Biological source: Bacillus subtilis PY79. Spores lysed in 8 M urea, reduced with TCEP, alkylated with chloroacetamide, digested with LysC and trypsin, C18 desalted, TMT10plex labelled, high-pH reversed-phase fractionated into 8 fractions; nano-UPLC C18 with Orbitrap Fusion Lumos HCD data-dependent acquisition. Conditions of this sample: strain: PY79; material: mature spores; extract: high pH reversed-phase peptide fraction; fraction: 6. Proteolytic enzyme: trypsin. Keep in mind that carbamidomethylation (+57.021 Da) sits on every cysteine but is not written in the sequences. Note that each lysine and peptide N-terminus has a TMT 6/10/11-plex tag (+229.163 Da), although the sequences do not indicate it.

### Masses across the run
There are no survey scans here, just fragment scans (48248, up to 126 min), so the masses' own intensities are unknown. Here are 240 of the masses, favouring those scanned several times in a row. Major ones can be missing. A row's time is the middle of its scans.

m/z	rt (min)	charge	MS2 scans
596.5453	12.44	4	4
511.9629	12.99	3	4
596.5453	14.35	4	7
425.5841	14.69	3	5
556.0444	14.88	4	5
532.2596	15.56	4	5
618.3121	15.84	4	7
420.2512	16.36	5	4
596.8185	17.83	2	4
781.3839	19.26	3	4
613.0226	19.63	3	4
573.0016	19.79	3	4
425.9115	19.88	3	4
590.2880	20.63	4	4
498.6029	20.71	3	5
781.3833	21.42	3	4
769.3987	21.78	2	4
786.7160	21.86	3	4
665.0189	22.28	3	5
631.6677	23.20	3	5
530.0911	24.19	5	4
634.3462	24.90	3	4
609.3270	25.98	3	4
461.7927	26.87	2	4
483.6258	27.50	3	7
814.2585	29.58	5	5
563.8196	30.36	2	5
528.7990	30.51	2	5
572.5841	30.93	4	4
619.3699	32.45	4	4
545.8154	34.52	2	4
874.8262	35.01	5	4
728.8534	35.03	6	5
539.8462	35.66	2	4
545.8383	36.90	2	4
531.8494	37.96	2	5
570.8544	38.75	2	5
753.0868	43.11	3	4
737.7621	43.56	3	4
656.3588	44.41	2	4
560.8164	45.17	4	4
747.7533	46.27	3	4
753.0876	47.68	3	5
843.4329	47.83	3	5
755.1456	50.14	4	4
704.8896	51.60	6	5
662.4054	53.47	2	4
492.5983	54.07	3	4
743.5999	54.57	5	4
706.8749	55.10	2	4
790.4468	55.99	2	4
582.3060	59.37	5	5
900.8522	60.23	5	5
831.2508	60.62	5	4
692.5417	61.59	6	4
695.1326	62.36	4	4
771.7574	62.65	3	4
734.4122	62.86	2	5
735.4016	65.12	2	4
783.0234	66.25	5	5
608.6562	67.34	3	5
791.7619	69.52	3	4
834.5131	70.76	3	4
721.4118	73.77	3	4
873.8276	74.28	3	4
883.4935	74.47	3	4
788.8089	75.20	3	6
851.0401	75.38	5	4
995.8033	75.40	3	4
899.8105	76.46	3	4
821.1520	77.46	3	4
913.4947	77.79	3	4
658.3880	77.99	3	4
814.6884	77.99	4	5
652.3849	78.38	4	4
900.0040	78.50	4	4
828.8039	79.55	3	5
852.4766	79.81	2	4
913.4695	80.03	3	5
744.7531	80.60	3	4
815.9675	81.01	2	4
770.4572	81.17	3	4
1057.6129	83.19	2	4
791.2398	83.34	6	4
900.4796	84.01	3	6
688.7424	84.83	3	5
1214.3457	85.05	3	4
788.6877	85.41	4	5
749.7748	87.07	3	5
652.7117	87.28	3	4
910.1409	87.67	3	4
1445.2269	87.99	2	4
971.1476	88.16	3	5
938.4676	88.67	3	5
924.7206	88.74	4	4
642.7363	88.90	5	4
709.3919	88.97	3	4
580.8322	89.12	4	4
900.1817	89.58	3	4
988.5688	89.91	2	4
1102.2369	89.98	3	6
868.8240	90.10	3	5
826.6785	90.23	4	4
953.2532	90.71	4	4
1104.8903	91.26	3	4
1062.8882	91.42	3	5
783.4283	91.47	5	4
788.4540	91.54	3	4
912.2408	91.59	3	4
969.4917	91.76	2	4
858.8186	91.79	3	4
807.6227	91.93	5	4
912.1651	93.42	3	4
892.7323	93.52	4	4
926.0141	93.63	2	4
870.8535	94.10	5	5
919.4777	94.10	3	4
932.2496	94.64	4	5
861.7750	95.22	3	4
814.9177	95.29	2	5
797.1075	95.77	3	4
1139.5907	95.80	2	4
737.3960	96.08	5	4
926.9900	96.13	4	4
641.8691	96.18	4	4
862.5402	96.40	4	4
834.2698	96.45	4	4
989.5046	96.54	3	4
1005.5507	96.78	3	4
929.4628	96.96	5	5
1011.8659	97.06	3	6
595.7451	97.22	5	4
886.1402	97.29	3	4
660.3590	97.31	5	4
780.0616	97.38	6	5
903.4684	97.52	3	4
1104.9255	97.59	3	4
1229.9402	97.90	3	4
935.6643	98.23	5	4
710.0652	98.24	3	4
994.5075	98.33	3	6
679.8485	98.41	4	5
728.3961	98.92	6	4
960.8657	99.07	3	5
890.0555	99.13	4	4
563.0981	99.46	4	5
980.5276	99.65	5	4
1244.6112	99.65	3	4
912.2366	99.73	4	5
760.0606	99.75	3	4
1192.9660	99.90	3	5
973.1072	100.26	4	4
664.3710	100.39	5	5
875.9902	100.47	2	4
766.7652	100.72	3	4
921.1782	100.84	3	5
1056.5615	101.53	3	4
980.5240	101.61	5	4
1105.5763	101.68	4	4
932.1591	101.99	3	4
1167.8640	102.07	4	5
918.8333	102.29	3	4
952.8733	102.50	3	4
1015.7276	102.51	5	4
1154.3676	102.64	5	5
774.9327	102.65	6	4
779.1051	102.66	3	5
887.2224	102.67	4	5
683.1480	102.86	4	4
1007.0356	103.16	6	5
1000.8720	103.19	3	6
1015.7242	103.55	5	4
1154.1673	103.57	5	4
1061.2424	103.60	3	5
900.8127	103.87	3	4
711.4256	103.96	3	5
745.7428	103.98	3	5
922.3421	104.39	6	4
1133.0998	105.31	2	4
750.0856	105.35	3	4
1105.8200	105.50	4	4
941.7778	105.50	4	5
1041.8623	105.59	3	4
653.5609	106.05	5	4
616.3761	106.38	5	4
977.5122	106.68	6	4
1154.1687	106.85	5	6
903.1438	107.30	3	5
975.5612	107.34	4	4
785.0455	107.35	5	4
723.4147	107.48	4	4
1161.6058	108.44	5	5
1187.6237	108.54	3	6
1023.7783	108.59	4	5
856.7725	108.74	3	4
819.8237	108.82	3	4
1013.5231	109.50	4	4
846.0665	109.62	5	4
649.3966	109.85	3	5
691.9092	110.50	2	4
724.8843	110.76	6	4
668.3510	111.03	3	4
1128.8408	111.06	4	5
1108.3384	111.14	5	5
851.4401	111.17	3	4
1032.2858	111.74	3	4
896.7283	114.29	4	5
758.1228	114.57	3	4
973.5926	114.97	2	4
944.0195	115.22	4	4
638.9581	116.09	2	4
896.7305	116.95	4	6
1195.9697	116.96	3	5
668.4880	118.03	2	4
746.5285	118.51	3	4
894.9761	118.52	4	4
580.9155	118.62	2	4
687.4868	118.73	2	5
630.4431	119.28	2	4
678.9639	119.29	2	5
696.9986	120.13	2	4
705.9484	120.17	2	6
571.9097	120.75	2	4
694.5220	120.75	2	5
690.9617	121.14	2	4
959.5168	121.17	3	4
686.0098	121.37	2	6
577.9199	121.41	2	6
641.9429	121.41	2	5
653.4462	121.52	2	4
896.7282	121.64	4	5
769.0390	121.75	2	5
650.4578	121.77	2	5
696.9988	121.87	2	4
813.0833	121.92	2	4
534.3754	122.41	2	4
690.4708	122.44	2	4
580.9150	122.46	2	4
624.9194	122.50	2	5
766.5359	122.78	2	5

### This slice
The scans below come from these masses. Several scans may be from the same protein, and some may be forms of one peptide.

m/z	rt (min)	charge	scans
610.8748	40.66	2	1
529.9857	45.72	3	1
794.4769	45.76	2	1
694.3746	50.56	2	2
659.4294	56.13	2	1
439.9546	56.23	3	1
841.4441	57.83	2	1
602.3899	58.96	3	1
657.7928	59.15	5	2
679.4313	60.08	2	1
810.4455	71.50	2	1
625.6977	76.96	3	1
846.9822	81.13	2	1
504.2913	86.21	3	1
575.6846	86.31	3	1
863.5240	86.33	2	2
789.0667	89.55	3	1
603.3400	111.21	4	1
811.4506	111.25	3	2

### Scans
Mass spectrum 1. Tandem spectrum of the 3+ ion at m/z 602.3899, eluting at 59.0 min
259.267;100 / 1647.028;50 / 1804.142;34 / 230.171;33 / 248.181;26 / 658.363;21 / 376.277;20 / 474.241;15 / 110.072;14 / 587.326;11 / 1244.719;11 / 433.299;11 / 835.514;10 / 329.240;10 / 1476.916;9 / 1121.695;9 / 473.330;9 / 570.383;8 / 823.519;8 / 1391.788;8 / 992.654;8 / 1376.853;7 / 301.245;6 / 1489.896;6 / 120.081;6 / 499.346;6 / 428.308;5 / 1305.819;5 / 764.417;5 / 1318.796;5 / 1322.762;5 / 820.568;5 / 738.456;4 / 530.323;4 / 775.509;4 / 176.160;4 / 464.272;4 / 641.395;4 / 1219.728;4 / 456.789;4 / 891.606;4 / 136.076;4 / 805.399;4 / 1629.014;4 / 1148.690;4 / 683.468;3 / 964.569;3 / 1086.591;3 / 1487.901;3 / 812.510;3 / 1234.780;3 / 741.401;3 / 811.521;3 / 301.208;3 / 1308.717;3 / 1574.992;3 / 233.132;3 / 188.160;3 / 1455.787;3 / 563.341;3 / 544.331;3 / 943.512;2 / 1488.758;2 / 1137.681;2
What it could be:
* VVAAIETASKK via the M+1 peak | secure, 99%
Interpreted peaks:
| m/z | ion |
|---|---|
| 230.171 | intact tag |
| 376.277 | y(1) |
| 329.240 | b(1) |
| 1121.695 | y(6) |
| 570.383 | b(4) |
| 992.654 | y(5) |
| 1376.853 | y(9) |
| 301.245 | a(1) |
| 499.346 | b(3) |
| 428.308 | b(2) |
| 1305.819 | y(8) |
| 820.568 | y(3) |
| 891.606 | y(4) |
| 683.468 | b(5) |
| 812.510 | b(6) |
| 1234.780 | y(7) |

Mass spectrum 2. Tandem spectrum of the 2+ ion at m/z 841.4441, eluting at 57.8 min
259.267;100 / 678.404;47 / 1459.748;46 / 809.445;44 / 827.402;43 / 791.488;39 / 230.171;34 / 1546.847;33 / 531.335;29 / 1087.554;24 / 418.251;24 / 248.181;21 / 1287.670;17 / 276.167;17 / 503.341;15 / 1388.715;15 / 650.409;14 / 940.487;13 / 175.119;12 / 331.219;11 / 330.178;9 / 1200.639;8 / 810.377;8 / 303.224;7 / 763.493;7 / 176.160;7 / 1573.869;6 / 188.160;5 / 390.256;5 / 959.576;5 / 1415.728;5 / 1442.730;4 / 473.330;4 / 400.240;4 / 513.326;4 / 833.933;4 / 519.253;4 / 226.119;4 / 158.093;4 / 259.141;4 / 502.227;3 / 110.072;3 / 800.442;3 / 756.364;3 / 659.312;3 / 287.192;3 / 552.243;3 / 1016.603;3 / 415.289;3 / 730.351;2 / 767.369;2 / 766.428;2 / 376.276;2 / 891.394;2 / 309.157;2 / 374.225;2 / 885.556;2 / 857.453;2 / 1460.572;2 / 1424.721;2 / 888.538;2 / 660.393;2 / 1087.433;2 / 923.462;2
What it could be:
* TSIFLPAGM[Oxidation]NETR | secure, 99%
Interpreted peaks:
| m/z | ion |
|---|---|
| 678.404 | b(4) |
| 809.445 | p-64(2+) |
| 827.402 | y(8)-64 |
| 791.488 | b(5) |
| 230.171 | intact tag |
| 531.335 | b(3) |
| 1087.554 | y(10)-64 |
| 418.251 | b(2) |
| 1287.670 | y(12)-64 |
| 276.167 | y(2) |
| 503.341 | a(3) |
| 1388.715 | b(11)-18 |
| 650.409 | a(4) |
| 940.487 | y(9)-64 |
| 175.119 | y(1) |
| 331.219 | b(1) |
| 1200.639 | y(11)-64 |
| 303.224 | a(1) |
| 763.493 | a(5) |
| 390.256 | a(2) |
| 959.576 | b(7) |
| 400.240 | b(2)-18 |
| 513.326 | b(3)-18 |
| 519.253 | y(4) |
| 226.119 | internal-PAG |
| 158.093 | y(1)-17 |
| 259.141 | y(2)-17 |
| 502.227 | y(4)-17 |
| 659.312 | y(6)-64 |
| 1016.603 | b(8) |
| 730.351 | y(7)-64 |
| 891.394 | y(8) |
| 888.538 | b(6) |
| 660.393 | b(4)-18 |

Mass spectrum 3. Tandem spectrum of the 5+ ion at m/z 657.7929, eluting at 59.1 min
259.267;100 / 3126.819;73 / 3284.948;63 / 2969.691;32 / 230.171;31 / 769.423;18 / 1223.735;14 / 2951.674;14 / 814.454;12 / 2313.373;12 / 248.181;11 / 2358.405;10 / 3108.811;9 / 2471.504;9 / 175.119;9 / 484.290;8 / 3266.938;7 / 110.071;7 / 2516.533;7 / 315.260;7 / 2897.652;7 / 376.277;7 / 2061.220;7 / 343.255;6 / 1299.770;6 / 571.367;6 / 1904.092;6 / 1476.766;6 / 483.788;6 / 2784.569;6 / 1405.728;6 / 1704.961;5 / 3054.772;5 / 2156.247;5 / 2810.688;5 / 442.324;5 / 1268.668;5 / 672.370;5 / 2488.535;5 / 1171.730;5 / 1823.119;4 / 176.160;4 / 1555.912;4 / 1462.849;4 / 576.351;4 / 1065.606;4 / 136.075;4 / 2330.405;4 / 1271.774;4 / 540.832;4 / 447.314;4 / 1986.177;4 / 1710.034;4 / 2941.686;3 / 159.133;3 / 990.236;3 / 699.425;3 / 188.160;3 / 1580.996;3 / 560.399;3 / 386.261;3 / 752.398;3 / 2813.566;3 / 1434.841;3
What it could be:
* LVEQDKQYLEKPKPPTIGER | secure, 99%
Interpreted peaks:
| m/z | ion |
|---|---|
| 3284.948 | p |
| 230.171 | intact tag |
| 769.423 | y(7) |
| 1223.735 | y(9) |
| 814.454 | b(5) |
| 2471.504 | y(15) |
| 175.119 | y(1) |
| 2516.533 | b(13) |
| 315.260 | a(1) |
| 343.255 | b(1) |
| 1299.770 | b(7) |
| 571.367 | b(3) |
| 1704.961 | b(10) |
| 442.324 | b(2) |
| 672.370 | y(6) |
| 2488.535 | a(13) |
| 1823.119 | y(12) |
| 1555.912 | b(19)(2+) |
| 136.075 | imm(Y) |
| 1271.774 | a(7) |
| 1986.177 | y(13) |
| 1710.034 | y(11) |
| 699.425 | b(4) |
| 1580.996 | y(10) |
| 752.398 | y(7)-17 |

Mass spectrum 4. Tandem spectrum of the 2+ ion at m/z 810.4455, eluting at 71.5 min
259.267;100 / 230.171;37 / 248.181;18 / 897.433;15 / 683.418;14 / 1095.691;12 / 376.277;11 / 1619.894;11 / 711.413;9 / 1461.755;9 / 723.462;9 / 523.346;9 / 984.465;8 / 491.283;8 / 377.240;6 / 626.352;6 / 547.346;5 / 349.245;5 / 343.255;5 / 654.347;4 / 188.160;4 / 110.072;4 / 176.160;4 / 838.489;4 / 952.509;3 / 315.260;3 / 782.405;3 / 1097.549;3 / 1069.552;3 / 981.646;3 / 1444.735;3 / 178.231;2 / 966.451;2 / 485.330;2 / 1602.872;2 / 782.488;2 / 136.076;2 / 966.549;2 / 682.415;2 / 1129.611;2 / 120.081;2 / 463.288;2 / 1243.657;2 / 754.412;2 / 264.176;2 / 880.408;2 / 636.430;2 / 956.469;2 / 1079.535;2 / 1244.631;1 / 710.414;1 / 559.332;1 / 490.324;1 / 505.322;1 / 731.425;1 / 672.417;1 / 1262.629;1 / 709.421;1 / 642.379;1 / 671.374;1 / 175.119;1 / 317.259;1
What it could be:
* FNYQDSIFK | secure, 99%
Interpreted peaks:
| m/z | ion |
|---|---|
| 230.171 | intact tag |
| 897.433 | b(5) |
| 376.277 | y(1) |
| 1619.894 | p |
| 723.462 | y(4) |
| 523.346 | y(2) |
| 984.465 | b(6) |
| 491.283 | b(2) |
| 377.240 | b(1) |
| 626.352 | a(3) |
| 349.245 | a(1) |
| 654.347 | b(3) |
| 838.489 | y(5) |
| 782.405 | b(4) |
| 1097.549 | b(7) |
| 1069.552 | a(7) |
| 966.451 | b(6)-18 |
| 136.076 | imm(Y) |
| 966.549 | y(6) |
| 1129.611 | y(7) |
| 120.081 | imm(F) |
| 463.288 | a(2) |
| 1243.657 | y(8) |
| 754.412 | a(4) |
| 880.408 | b(5)-17 |
| 636.430 | y(3) |
| 956.469 | a(6) |
| 1079.535 | b(7)-18 |

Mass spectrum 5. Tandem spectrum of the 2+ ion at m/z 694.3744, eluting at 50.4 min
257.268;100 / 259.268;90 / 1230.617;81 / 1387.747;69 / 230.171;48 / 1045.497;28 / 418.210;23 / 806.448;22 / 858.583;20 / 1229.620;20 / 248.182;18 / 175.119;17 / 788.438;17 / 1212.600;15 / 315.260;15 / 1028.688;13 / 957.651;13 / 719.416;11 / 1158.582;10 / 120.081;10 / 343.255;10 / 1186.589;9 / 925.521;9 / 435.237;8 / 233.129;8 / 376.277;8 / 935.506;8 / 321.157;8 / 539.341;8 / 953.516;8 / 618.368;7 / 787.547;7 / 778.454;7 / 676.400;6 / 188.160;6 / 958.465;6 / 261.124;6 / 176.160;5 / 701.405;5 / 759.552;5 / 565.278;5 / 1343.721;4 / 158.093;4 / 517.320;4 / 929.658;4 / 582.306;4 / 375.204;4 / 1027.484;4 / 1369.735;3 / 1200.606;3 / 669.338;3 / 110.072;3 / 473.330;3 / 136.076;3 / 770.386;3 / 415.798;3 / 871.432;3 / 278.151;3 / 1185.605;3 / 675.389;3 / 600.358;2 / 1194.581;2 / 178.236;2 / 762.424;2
What it could be:
* ISSTTSFPYR | secure, 99%
Interpreted peaks:
| m/z | ion |
|---|---|
| 1387.747 | p |
| 230.171 | intact tag |
| 1045.497 | y(9) |
| 418.210 | y(3)-17 |
| 806.448 | b(6) |
| 175.119 | y(1) |
| 788.438 | b(6)-18 |
| 315.260 | a(1) |
| 719.416 | b(5) |
| 120.081 | imm(F) |
| 343.255 | b(1) |
| 925.521 | a(7) |
| 435.237 | y(3) |
| 935.506 | b(7)-18 |
| 321.157 | y(2)-17 |
| 953.516 | b(7) |
| 618.368 | b(4) |
| 778.454 | a(6) |
| 958.465 | y(8) |
| 701.405 | b(5)-18 |
| 565.278 | y(4)-17 |
| 158.093 | y(1)-17 |
| 517.320 | b(3) |
| 582.306 | y(4) |
| 1027.484 | y(9)-18 |
| 669.338 | y(5) |
| 136.076 | imm(Y) |
| 770.386 | y(6) |
| 871.432 | y(7) |
| 600.358 | b(4)-18 |

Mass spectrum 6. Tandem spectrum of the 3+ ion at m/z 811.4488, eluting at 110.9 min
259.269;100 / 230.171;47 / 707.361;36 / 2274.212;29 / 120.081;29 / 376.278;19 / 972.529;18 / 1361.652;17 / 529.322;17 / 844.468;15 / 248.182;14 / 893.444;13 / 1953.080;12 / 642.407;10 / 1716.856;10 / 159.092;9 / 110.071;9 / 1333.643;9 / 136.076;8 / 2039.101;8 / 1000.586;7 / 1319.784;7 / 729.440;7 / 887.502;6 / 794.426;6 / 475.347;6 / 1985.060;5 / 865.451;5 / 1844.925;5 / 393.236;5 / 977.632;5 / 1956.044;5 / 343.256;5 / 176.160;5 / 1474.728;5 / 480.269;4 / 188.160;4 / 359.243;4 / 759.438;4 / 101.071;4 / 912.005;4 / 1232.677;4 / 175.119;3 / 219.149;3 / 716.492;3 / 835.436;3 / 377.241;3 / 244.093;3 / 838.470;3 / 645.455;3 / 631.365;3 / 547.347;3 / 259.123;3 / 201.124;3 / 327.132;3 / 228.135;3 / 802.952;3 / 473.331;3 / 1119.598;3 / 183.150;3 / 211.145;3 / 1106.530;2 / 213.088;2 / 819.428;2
What it could be:
* YSPQNFFPEIIEAGIVK + a sodium ion in place of a proton (+21.982 Da) (site open) | probable, 90%
Interpreted peaks:
| m/z | ion |
|---|---|
| 230.171 | intact tag |
| 120.081 | imm(F) |
| 376.278 | y(1) |
| 1361.652 | b(9) |
| 1953.080 | y(15) |
| 1716.856 | b(12) |
| 1333.643 | a(9) |
| 136.076 | imm(Y) |
| 1319.784 | y(10) |
| 475.347 | y(2) |
| 1844.925 | b(14) |
| 393.236 | b(1) |
| 1474.728 | b(10) |
| 480.269 | b(2) |
| 101.071 | imm(Q) |
| 716.492 | y(5) |
| 645.455 | y(4) |
| 819.428 | b(5) |

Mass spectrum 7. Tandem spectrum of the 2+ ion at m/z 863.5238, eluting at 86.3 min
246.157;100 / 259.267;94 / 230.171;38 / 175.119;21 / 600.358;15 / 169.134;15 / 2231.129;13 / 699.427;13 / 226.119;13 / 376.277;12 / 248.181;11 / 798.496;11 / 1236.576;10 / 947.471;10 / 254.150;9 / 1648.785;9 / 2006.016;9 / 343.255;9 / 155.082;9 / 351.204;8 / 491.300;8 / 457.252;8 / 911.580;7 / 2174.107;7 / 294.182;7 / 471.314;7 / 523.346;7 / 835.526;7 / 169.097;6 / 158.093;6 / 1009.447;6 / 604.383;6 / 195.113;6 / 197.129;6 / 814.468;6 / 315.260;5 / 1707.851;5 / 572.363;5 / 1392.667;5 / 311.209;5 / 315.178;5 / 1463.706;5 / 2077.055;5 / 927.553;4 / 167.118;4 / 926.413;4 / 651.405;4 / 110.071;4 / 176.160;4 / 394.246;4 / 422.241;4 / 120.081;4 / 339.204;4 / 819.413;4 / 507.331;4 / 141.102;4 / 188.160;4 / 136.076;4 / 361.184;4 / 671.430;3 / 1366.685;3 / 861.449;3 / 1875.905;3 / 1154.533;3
What it could be:
* LQEVVLYQFK via the M+1 peak | secure, 99%
Interpreted peaks:
| m/z | ion |
|---|---|
| 230.171 | intact tag |
| 600.358 | b(3) |
| 699.427 | b(4) |
| 376.277 | y(1) |
| 798.496 | b(5) |
| 343.255 | b(1) |
| 911.580 | b(6) |
| 471.314 | b(2) |
| 523.346 | y(2) |
| 814.468 | y(4) |
| 315.260 | a(1) |
| 572.363 | a(3) |
| 927.553 | y(5) |
| 651.405 | y(3) |
| 120.081 | imm(F) |
| 136.076 | imm(Y) |
| 671.430 | a(4) |

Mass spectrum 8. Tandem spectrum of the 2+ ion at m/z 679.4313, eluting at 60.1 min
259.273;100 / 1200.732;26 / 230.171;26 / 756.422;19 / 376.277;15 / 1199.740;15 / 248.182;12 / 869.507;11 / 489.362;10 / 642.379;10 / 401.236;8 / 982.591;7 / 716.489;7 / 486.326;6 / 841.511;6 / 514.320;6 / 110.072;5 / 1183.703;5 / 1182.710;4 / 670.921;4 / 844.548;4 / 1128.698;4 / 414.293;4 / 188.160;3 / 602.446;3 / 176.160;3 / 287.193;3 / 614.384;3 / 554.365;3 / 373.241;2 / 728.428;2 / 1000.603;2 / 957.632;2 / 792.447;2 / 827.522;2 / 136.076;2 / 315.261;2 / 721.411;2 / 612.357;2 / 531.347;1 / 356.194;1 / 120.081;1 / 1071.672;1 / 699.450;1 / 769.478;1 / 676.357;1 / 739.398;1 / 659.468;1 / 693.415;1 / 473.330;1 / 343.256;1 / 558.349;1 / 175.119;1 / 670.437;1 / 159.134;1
What it could be:
* GNLQNILK | secure, 99%
Interpreted peaks:
| m/z | ion |
|---|---|
| 230.171 | intact tag |
| 756.422 | b(5) |
| 376.277 | y(1) |
| 869.507 | b(6) |
| 489.362 | y(2) |
| 642.379 | b(4) |
| 401.236 | b(2) |
| 982.591 | b(7) |
| 716.489 | y(4) |
| 486.326 | a(3) |
| 841.511 | a(6) |
| 514.320 | b(3) |
| 670.921 | p-17(2+) |
| 844.548 | y(5) |
| 602.446 | y(3) |
| 287.193 | b(1) |
| 614.384 | a(4) |
| 373.241 | a(2) |
| 728.428 | a(5) |
| 957.632 | y(6) |
| 827.522 | y(5)-17 |
| 356.194 | internal-NLQ |
| 1071.672 | y(7) |
| 739.398 | b(5)-17 |

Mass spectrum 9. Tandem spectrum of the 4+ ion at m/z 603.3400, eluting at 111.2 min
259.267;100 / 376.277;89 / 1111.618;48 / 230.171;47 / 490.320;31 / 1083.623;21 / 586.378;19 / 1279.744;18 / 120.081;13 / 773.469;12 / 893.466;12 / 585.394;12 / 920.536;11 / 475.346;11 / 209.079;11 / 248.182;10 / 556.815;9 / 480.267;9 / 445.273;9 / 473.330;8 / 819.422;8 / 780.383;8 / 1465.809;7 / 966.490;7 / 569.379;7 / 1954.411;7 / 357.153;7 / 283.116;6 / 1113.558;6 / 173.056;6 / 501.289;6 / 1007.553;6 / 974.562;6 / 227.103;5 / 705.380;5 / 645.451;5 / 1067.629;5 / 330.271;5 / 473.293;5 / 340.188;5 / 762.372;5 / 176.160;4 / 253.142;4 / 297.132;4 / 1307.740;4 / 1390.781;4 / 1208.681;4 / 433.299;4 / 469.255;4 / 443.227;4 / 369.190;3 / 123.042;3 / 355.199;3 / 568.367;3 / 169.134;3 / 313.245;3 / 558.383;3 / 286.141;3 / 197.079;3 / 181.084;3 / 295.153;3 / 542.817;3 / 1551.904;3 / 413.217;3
Against scan 6, this peptide measures about 21.99 Da lighter. Recurring here: that scan's b(2), b(5), y(1), y(2) and y(4).
What it could be:
* YSPQNFFPEIIEAGIVK | secure, 99%
Interpreted peaks:
| m/z | ion |
|---|---|
| 376.277 | y(1) |
| 230.171 | intact tag |
| 120.081 | imm(F) |
| 475.346 | y(2) |
| 480.267 | b(2) |
| 819.422 | b(5) |
| 966.490 | b(6) |
| 1113.558 | b(7) |
| 705.380 | b(4) |
| 645.451 | y(4) |
| 340.188 | internal-PEI |

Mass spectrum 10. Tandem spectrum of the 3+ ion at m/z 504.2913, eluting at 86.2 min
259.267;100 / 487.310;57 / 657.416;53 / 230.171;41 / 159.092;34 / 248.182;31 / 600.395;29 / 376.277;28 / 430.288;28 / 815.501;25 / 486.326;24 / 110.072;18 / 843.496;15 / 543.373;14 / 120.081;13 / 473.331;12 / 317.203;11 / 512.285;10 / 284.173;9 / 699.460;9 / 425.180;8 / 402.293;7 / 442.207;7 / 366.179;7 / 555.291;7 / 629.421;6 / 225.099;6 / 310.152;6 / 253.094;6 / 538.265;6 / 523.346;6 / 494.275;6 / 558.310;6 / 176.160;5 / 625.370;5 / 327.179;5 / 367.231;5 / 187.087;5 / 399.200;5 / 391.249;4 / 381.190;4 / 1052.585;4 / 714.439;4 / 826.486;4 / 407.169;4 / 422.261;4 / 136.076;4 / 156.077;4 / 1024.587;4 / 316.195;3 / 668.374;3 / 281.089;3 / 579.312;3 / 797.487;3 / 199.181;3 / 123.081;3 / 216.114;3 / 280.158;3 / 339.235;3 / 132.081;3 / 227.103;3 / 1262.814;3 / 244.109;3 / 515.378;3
What it could be: unidentified

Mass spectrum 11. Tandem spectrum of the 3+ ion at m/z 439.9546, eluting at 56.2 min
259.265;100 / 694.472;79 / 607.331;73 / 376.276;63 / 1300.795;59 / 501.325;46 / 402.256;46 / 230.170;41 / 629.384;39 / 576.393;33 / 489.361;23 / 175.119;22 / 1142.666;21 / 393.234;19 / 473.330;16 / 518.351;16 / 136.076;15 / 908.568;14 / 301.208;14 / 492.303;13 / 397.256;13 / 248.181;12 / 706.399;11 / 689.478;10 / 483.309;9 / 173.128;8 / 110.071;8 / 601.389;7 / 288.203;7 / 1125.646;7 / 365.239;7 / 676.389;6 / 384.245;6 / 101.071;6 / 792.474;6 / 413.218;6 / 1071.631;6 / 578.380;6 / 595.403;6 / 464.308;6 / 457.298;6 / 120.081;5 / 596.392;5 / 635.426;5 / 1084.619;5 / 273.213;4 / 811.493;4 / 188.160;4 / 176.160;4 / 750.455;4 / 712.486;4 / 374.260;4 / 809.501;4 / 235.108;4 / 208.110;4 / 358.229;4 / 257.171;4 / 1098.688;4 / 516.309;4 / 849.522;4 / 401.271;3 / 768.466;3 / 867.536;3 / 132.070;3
What it could be:
* ATVQLSIK | secure, 99%
Interpreted peaks:
| m/z | ion |
|---|---|
| 376.276 | y(1) |
| 501.325 | b(3) |
| 402.256 | b(2) |
| 230.170 | intact tag |
| 629.384 | b(4) |
| 576.393 | y(3) |
| 489.361 | y(2) |
| 473.330 | a(3) |
| 301.208 | b(1) |
| 689.478 | y(4) |
| 483.309 | b(3)-18 |
| 601.389 | a(4) |
| 384.245 | b(2)-18 |
| 101.071 | imm(Q) |
| 273.213 | a(1) |
| 811.493 | b(6)-18 |
| 374.260 | a(2) |

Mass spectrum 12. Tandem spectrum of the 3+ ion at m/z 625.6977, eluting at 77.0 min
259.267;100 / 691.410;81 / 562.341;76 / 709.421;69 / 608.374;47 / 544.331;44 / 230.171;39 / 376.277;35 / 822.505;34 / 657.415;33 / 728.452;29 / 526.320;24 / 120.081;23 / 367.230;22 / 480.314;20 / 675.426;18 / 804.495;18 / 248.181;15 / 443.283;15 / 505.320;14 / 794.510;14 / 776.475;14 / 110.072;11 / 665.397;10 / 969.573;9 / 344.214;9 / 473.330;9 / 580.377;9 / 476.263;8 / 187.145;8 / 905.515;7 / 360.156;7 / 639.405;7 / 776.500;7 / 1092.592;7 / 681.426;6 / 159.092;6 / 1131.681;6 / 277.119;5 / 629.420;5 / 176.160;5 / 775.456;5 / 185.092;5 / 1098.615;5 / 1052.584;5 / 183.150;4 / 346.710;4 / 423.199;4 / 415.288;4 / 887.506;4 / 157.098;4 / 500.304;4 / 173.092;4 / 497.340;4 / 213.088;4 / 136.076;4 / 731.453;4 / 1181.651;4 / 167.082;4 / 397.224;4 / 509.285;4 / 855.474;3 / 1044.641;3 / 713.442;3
What it could be:
* HLQTLFETLGEK via the M+1 peak | secure, 99%
Interpreted peaks:
| m/z | ion |
|---|---|
| 691.410 | b(4)-18 |
| 562.341 | y(3) |
| 709.421 | b(4) |
| 608.374 | b(3) |
| 544.331 | y(3)-18 |
| 230.171 | intact tag |
| 376.277 | y(1) |
| 822.505 | b(5) |
| 657.415 | y(4)-18 |
| 120.081 | imm(F) |
| 367.230 | b(1) |
| 480.314 | b(2) |
| 675.426 | y(4) |
| 804.495 | b(5)-18 |
| 505.320 | y(2) |
| 794.510 | a(5) |
| 776.475 | y(5) |
| 110.072 | imm(H) |
| 969.573 | b(6) |
| 580.377 | a(3) |
| 905.515 | y(6) |
| 681.426 | a(4) |
| 277.119 | internal-FE |
| 1098.615 | b(7) |
| 1052.584 | y(7) |
| 887.506 | y(6)-18 |
| 1181.651 | b(8)-18 |

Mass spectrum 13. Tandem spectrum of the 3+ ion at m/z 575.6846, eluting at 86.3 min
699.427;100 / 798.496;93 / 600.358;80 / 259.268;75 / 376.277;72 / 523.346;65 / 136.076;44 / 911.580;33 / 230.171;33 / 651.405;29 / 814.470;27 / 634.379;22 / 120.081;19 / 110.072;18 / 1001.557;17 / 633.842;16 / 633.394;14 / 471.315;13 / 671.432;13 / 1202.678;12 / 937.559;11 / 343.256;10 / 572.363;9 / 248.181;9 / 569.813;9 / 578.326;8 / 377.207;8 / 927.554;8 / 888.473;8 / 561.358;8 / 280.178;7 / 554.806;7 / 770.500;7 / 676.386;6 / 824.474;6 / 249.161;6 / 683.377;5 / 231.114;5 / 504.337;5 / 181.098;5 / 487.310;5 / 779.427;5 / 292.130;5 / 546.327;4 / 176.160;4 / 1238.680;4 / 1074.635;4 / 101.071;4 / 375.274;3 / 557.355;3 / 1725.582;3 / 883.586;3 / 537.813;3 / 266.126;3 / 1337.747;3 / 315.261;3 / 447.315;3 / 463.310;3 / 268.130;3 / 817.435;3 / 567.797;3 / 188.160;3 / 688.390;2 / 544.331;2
What it could be:
* LQEVVLYQFK | secure, 99%
Interpreted peaks:
| m/z | ion |
|---|---|
| 699.427 | b(4) |
| 798.496 | b(5) |
| 600.358 | b(3) |
| 376.277 | y(1) |
| 523.346 | y(2) |
| 136.076 | imm(Y) |
| 911.580 | b(6) |
| 230.171 | intact tag |
| 651.405 | y(3) |
| 814.470 | y(4) |
| 634.379 | y(3)-17 |
| 120.081 | imm(F) |
| 633.394 | y(3)-18 |
| 471.315 | b(2) |
| 671.432 | a(4) |
| 343.256 | b(1) |
| 572.363 | a(3) |
| 927.554 | y(5) |
| 770.500 | a(5) |
| 292.130 | internal-YQ |
| 1074.635 | b(7) |
| 101.071 | imm(Q) |
| 883.586 | a(6) |
| 315.261 | a(1) |

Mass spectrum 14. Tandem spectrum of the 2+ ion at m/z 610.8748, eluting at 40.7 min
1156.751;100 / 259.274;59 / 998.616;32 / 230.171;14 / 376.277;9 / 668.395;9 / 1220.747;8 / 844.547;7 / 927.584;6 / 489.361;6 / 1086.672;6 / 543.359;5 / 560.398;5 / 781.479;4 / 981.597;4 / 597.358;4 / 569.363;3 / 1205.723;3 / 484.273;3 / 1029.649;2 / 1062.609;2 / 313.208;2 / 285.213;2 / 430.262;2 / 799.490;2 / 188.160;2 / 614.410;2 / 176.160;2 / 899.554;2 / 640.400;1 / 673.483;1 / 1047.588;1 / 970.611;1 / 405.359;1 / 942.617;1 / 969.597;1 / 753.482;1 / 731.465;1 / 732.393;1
What it could be:
* M[Oxidation]GNLAIK | probable, 90%
Interpreted peaks:
| m/z | ion |
|---|---|
| 230.171 | intact tag |
| 376.277 | y(1) |
| 668.395 | b(5)-64 |
| 1220.747 | p |
| 844.547 | y(6) |
| 489.361 | y(2) |
| 560.398 | y(3) |
| 781.479 | b(6)-64 |
| 597.358 | b(4)-64 |
| 484.273 | b(3)-64 |
| 673.483 | y(4) |
| 732.393 | b(5) |

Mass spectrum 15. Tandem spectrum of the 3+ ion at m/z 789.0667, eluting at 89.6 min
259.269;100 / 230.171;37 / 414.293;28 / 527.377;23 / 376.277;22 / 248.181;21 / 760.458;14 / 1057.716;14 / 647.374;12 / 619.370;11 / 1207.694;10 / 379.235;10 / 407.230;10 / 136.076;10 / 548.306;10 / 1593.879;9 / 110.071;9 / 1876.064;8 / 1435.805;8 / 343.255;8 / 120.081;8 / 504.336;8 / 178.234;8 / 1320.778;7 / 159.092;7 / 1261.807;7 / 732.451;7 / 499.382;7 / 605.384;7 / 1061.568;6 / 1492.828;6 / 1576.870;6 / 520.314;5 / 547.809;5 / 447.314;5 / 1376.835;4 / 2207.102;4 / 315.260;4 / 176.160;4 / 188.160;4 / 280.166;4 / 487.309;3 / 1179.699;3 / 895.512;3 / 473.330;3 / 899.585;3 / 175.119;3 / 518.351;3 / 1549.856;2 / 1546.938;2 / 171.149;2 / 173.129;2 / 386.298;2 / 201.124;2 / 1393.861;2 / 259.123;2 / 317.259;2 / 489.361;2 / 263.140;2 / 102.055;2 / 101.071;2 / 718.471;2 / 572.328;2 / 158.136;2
What it could be:
* GFNVLWDCM[Oxidation]TYLDQK via the M+1 peak | secure, 99%
Interpreted peaks:
| m/z | ion |
|---|---|
| 230.171 | intact tag |
| 376.277 | y(1) |
| 760.458 | b(5) |
| 647.374 | b(4) |
| 619.370 | y(3) |
| 136.076 | imm(Y) |
| 548.306 | b(3) |
| 120.081 | imm(F) |
| 504.336 | y(2) |
| 159.092 | imm(W) |
| 732.451 | y(4) |
| 1061.568 | b(7) |
| 520.314 | a(3) |
| 487.309 | y(2)-17 |
| 895.512 | y(5) |
| 101.071 | imm(Q) |

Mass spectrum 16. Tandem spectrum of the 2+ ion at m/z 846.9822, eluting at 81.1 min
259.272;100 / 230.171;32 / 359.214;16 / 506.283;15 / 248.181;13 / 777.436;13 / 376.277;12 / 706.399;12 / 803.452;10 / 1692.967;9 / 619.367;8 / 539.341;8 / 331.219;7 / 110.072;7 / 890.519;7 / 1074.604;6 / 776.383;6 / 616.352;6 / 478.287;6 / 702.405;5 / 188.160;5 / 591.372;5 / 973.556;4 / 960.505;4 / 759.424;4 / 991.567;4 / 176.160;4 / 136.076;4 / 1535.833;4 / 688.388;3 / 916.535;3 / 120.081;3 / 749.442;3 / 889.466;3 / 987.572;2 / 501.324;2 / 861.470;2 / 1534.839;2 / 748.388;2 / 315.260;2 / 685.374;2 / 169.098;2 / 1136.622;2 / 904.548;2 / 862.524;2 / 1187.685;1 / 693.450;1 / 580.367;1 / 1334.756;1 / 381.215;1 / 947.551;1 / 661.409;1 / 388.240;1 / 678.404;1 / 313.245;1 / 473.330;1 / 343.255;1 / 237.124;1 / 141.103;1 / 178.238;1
What it could be:
* EFISAITYYK | secure, 99%
Interpreted peaks:
| m/z | ion |
|---|---|
| 230.171 | intact tag |
| 359.214 | b(1) |
| 506.283 | b(2) |
| 777.436 | b(5) |
| 376.277 | y(1) |
| 706.399 | b(4) |
| 803.452 | y(4) |
| 1692.967 | p |
| 619.367 | b(3) |
| 539.341 | y(2) |
| 331.219 | a(1) |
| 890.519 | b(6) |
| 1074.604 | y(7) |
| 478.287 | a(2) |
| 702.405 | y(3) |
| 591.372 | a(3) |
| 973.556 | b(7)-18 |
| 759.424 | b(5)-18 |
| 991.567 | b(7) |
| 136.076 | imm(Y) |
| 688.388 | b(4)-18 |
| 916.535 | y(5) |
| 120.081 | imm(F) |
| 749.442 | a(5) |
| 987.572 | y(6) |
| 685.374 | y(3)-17 |
| 1136.622 | b(8)-18 |
| 862.524 | a(6) |
| 1187.685 | y(8) |
| 1334.756 | y(9) |
| 678.404 | a(4) |

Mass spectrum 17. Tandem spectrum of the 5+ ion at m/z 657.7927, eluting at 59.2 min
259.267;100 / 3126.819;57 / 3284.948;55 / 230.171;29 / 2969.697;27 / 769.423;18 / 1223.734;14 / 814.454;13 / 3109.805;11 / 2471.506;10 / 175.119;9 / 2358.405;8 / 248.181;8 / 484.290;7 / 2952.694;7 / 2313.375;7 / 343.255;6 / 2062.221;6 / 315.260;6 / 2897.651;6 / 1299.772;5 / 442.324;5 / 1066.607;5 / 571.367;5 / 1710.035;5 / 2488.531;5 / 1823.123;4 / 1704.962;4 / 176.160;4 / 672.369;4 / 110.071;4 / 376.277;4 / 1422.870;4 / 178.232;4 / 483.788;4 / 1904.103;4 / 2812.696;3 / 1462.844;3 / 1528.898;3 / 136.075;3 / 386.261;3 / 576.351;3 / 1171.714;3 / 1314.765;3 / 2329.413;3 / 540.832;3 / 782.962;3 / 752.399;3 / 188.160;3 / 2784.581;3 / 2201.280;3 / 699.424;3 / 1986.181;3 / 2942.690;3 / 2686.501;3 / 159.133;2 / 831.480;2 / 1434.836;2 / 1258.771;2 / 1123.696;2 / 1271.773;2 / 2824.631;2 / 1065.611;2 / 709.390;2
Same precursor as scan 3 and at about the same time. Recurring here: that scan's y(1), y(6), y(7), y(9), y(11), y(12), y(13) and y(15).
What it could be:
* LVEQDKQYLEKPKPPTIGER | secure, 99%
Interpreted peaks:
| m/z | ion |
|---|---|
| 3284.948 | p |
| 230.171 | intact tag |
| 769.423 | y(7) |
| 1223.734 | y(9) |
| 814.454 | b(5) |
| 2471.506 | y(15) |
| 175.119 | y(1) |
| 343.255 | b(1) |
| 2062.221 | b(11) |
| 315.260 | a(1) |
| 1299.772 | b(7) |
| 442.324 | b(2) |
| 571.367 | b(3) |
| 1710.035 | y(11) |
| 1823.123 | y(12) |
| 1704.962 | b(10) |
| 672.369 | y(6) |
| 1462.844 | b(8) |
| 136.075 | imm(Y) |
| 1171.714 | b(6) |
| 752.399 | y(7)-17 |
| 699.424 | b(4) |
| 1986.181 | y(13) |
| 2942.690 | y(19) |
| 1434.836 | a(8) |
| 1258.771 | b(13)(2+) |
| 1271.773 | a(7) |

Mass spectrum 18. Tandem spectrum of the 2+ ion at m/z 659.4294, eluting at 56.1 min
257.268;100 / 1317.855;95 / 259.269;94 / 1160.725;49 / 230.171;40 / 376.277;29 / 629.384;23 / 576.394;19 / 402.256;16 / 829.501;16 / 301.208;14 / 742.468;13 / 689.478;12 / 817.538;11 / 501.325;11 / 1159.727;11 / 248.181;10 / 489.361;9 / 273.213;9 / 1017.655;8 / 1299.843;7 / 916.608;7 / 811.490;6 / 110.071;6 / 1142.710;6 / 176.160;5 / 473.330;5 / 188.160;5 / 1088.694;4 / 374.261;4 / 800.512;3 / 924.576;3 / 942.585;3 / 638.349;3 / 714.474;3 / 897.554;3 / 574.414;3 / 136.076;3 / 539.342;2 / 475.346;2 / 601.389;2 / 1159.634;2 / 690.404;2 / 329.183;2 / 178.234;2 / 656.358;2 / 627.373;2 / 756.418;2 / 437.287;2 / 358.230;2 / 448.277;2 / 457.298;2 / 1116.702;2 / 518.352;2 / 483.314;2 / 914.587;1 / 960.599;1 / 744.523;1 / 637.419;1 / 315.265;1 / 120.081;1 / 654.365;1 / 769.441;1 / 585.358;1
The same neutral mass as scan 11, at another charge and at about the same time. The peaks in common include scan 11's b(1), b(2), b(3), b(4), y(1), y(2), y(3) and y(4).
What it could be:
* ATVQLSIK | secure, 99%
Interpreted peaks:
| m/z | ion |
|---|---|
| 1317.855 | p |
| 230.171 | intact tag |
| 376.277 | y(1) |
| 629.384 | b(4) |
| 576.394 | y(3) |
| 402.256 | b(2) |
| 829.501 | b(6) |
| 301.208 | b(1) |
| 742.468 | b(5) |
| 689.478 | y(4) |
| 817.538 | y(5) |
| 501.325 | b(3) |
| 489.361 | y(2) |
| 273.213 | a(1) |
| 1017.655 | y(7) |
| 916.608 | y(6) |
| 811.490 | b(6)-18 |
| 473.330 | a(3) |
| 374.261 | a(2) |
| 800.512 | y(5)-17 |
| 924.576 | b(7)-18 |
| 942.585 | b(7) |
| 714.474 | a(5) |
| 601.389 | a(4) |
| 329.183 | internal-TVQ |
| 483.314 | b(3)-18 |
| 914.587 | a(7) |

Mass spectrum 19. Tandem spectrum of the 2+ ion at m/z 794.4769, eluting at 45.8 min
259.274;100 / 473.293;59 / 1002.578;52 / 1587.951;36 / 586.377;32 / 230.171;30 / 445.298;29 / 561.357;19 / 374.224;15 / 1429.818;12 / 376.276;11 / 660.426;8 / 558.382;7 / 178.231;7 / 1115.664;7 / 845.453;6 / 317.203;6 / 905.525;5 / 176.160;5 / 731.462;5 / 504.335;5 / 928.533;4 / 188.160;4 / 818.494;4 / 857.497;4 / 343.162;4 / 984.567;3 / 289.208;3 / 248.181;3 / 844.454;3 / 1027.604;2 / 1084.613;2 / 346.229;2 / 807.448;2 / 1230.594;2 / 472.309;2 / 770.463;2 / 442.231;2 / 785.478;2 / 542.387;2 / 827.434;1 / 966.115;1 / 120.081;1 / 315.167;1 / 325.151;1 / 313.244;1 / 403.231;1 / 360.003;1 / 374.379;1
What it could be:
* SGVIPSSAVGQK | secure, 99%
Interpreted peaks:
| m/z | ion |
|---|---|
| 473.293 | b(3) |
| 1002.578 | y(8) |
| 1587.951 | p |
| 586.377 | b(4) |
| 230.171 | intact tag |
| 445.298 | a(3) |
| 561.357 | y(3) |
| 374.224 | b(2) |
| 376.276 | y(1) |
| 660.426 | y(4) |
| 558.382 | a(4) |
| 1115.664 | y(9) |
| 317.203 | b(1) |
| 905.525 | y(7) |
| 731.462 | y(5) |
| 504.335 | y(2) |
| 928.533 | b(8) |
| 818.494 | y(6) |
| 857.497 | b(7) |
| 343.162 | internal-PSSA |
| 984.567 | y(8)-18 |
| 289.208 | a(1) |
| 1027.604 | b(9) |
| 1084.613 | b(10) |
| 346.229 | a(2) |
| 770.463 | b(6) |
| 442.231 | internal-PSSAV |
| 785.478 | p-18(2+) |
| 315.167 | internal-SAVG |

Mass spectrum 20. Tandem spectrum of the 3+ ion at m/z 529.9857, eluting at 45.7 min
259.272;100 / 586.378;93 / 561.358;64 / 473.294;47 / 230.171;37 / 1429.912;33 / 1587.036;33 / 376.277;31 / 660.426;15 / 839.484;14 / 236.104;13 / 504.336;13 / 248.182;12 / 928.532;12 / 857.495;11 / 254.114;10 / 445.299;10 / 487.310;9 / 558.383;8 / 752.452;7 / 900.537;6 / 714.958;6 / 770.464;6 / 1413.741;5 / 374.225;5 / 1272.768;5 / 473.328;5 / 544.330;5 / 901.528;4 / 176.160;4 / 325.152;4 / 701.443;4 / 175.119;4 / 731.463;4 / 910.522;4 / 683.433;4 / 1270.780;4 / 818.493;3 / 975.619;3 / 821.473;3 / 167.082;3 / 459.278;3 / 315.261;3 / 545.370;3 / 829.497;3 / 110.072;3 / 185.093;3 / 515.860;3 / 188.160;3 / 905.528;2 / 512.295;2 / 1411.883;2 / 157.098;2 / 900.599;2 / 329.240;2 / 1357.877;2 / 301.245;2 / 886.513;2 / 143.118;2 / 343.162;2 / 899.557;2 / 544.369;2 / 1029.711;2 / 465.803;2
Same neutral mass as scan 19, at another charge and at about the same time. Recurring here: that scan's b(8), y(1), y(2), y(3), y(4), y(5), y(6) and y(7).
What it could be:
* SGVIPSSAVGQK | secure, 99%
Interpreted peaks:
| m/z | ion |
|---|---|
| 586.378 | b(4) |
| 561.358 | y(3) |
| 473.294 | b(3) |
| 230.171 | intact tag |
| 376.277 | y(1) |
| 660.426 | y(4) |
| 839.484 | b(7)-18 |
| 504.336 | y(2) |
| 928.532 | b(8) |
| 857.495 | b(7) |
| 445.299 | a(3) |
| 487.310 | y(2)-17 |
| 558.383 | a(4) |
| 752.452 | b(6)-18 |
| 900.537 | a(8) |
| 770.464 | b(6) |
| 374.225 | b(2) |
| 544.330 | y(3)-17 |
| 731.463 | y(5) |
| 910.522 | b(8)-18 |
| 683.433 | b(5) |
| 818.493 | y(6) |
| 167.082 | internal-PS-18 |
| 829.497 | a(7) |
| 185.093 | internal-PS |
| 905.528 | y(7) |
| 157.098 | internal-GV |
| 343.162 | internal-PSSA |

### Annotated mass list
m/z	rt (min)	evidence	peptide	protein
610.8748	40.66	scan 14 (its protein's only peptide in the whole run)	M[Oxidation]GNLAIK	acsA (rests on one peptide)
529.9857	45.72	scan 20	SGVIPSSAVGQK	rapC
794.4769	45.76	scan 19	SGVIPSSAVGQK	rapC
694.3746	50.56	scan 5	ISSTTSFPYR	mpr
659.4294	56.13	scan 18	ATVQLSIK	mpr
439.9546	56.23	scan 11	ATVQLSIK	mpr
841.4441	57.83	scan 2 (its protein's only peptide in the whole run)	TSIFLPAGM[Oxidation]NETR	pbpE (rests on one peptide)
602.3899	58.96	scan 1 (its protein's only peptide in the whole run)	VVAAIETASKK via the M+1 peak	hutP (rests on one peptide)
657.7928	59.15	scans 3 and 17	LVEQDKQYLEKPKPPTIGER	kapD
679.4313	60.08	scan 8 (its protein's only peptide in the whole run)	GNLQNILK	ymaE (rests on one peptide)
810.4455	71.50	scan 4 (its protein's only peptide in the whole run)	FNYQDSIFK	comP (rests on one peptide)
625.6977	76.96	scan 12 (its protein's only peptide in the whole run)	HLQTLFETLGEK via the M+1 peak	pbpE (rests on one peptide)
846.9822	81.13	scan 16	EFISAITYYK	rapC
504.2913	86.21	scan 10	unlabelled	-
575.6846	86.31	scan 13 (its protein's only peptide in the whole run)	LQEVVLYQFK	rtp (rests on one peptide)
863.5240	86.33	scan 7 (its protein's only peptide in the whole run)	LQEVVLYQFK via the M+1 peak	rtp (rests on one peptide)
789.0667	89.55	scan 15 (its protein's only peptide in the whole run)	GFNVLWDCM[Oxidation]TYLDQK via the M+1 peak	ymaE (rests on one peptide)
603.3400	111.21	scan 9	YSPQNFFPEIIEAGIVK	kapD
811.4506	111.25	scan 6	YSPQNFFPEIIEAGIVK, carrying a sodium ion in place of a proton (+21.982 Da) at an undetermined site	kapD

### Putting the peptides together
- Scans 2 and 12: 2 peptides of Penicillin-binding protein 4* (pbpE, P32959). These scans cover residues 8-19 and 179-191 of its 451 residues.
- Scans 3, 6, 9 and 17: 2 peptides of Probable 3'-5' exonuclease KapD (kapD, O05231). These scans cover residues 20-36 and 175-194 of its 205 residues.
- Scans 5, 11 and 18: 2 peptides of Extracellular metalloprotease (mpr, P39790). These scans cover residues 104-121 of its 313 residues.
- Scans 8 and 15: 2 peptides of Uncharacterized protein YmaE (ymaE, O31787). These scans cover residues 50-57 and 85-99 of its 274 residues.
- Scans 16, 19 and 20: 2 peptides of Regulatory protein RapC (rapC, P94415). These scans cover residues 3-14 and 117-126 of its 382 residues.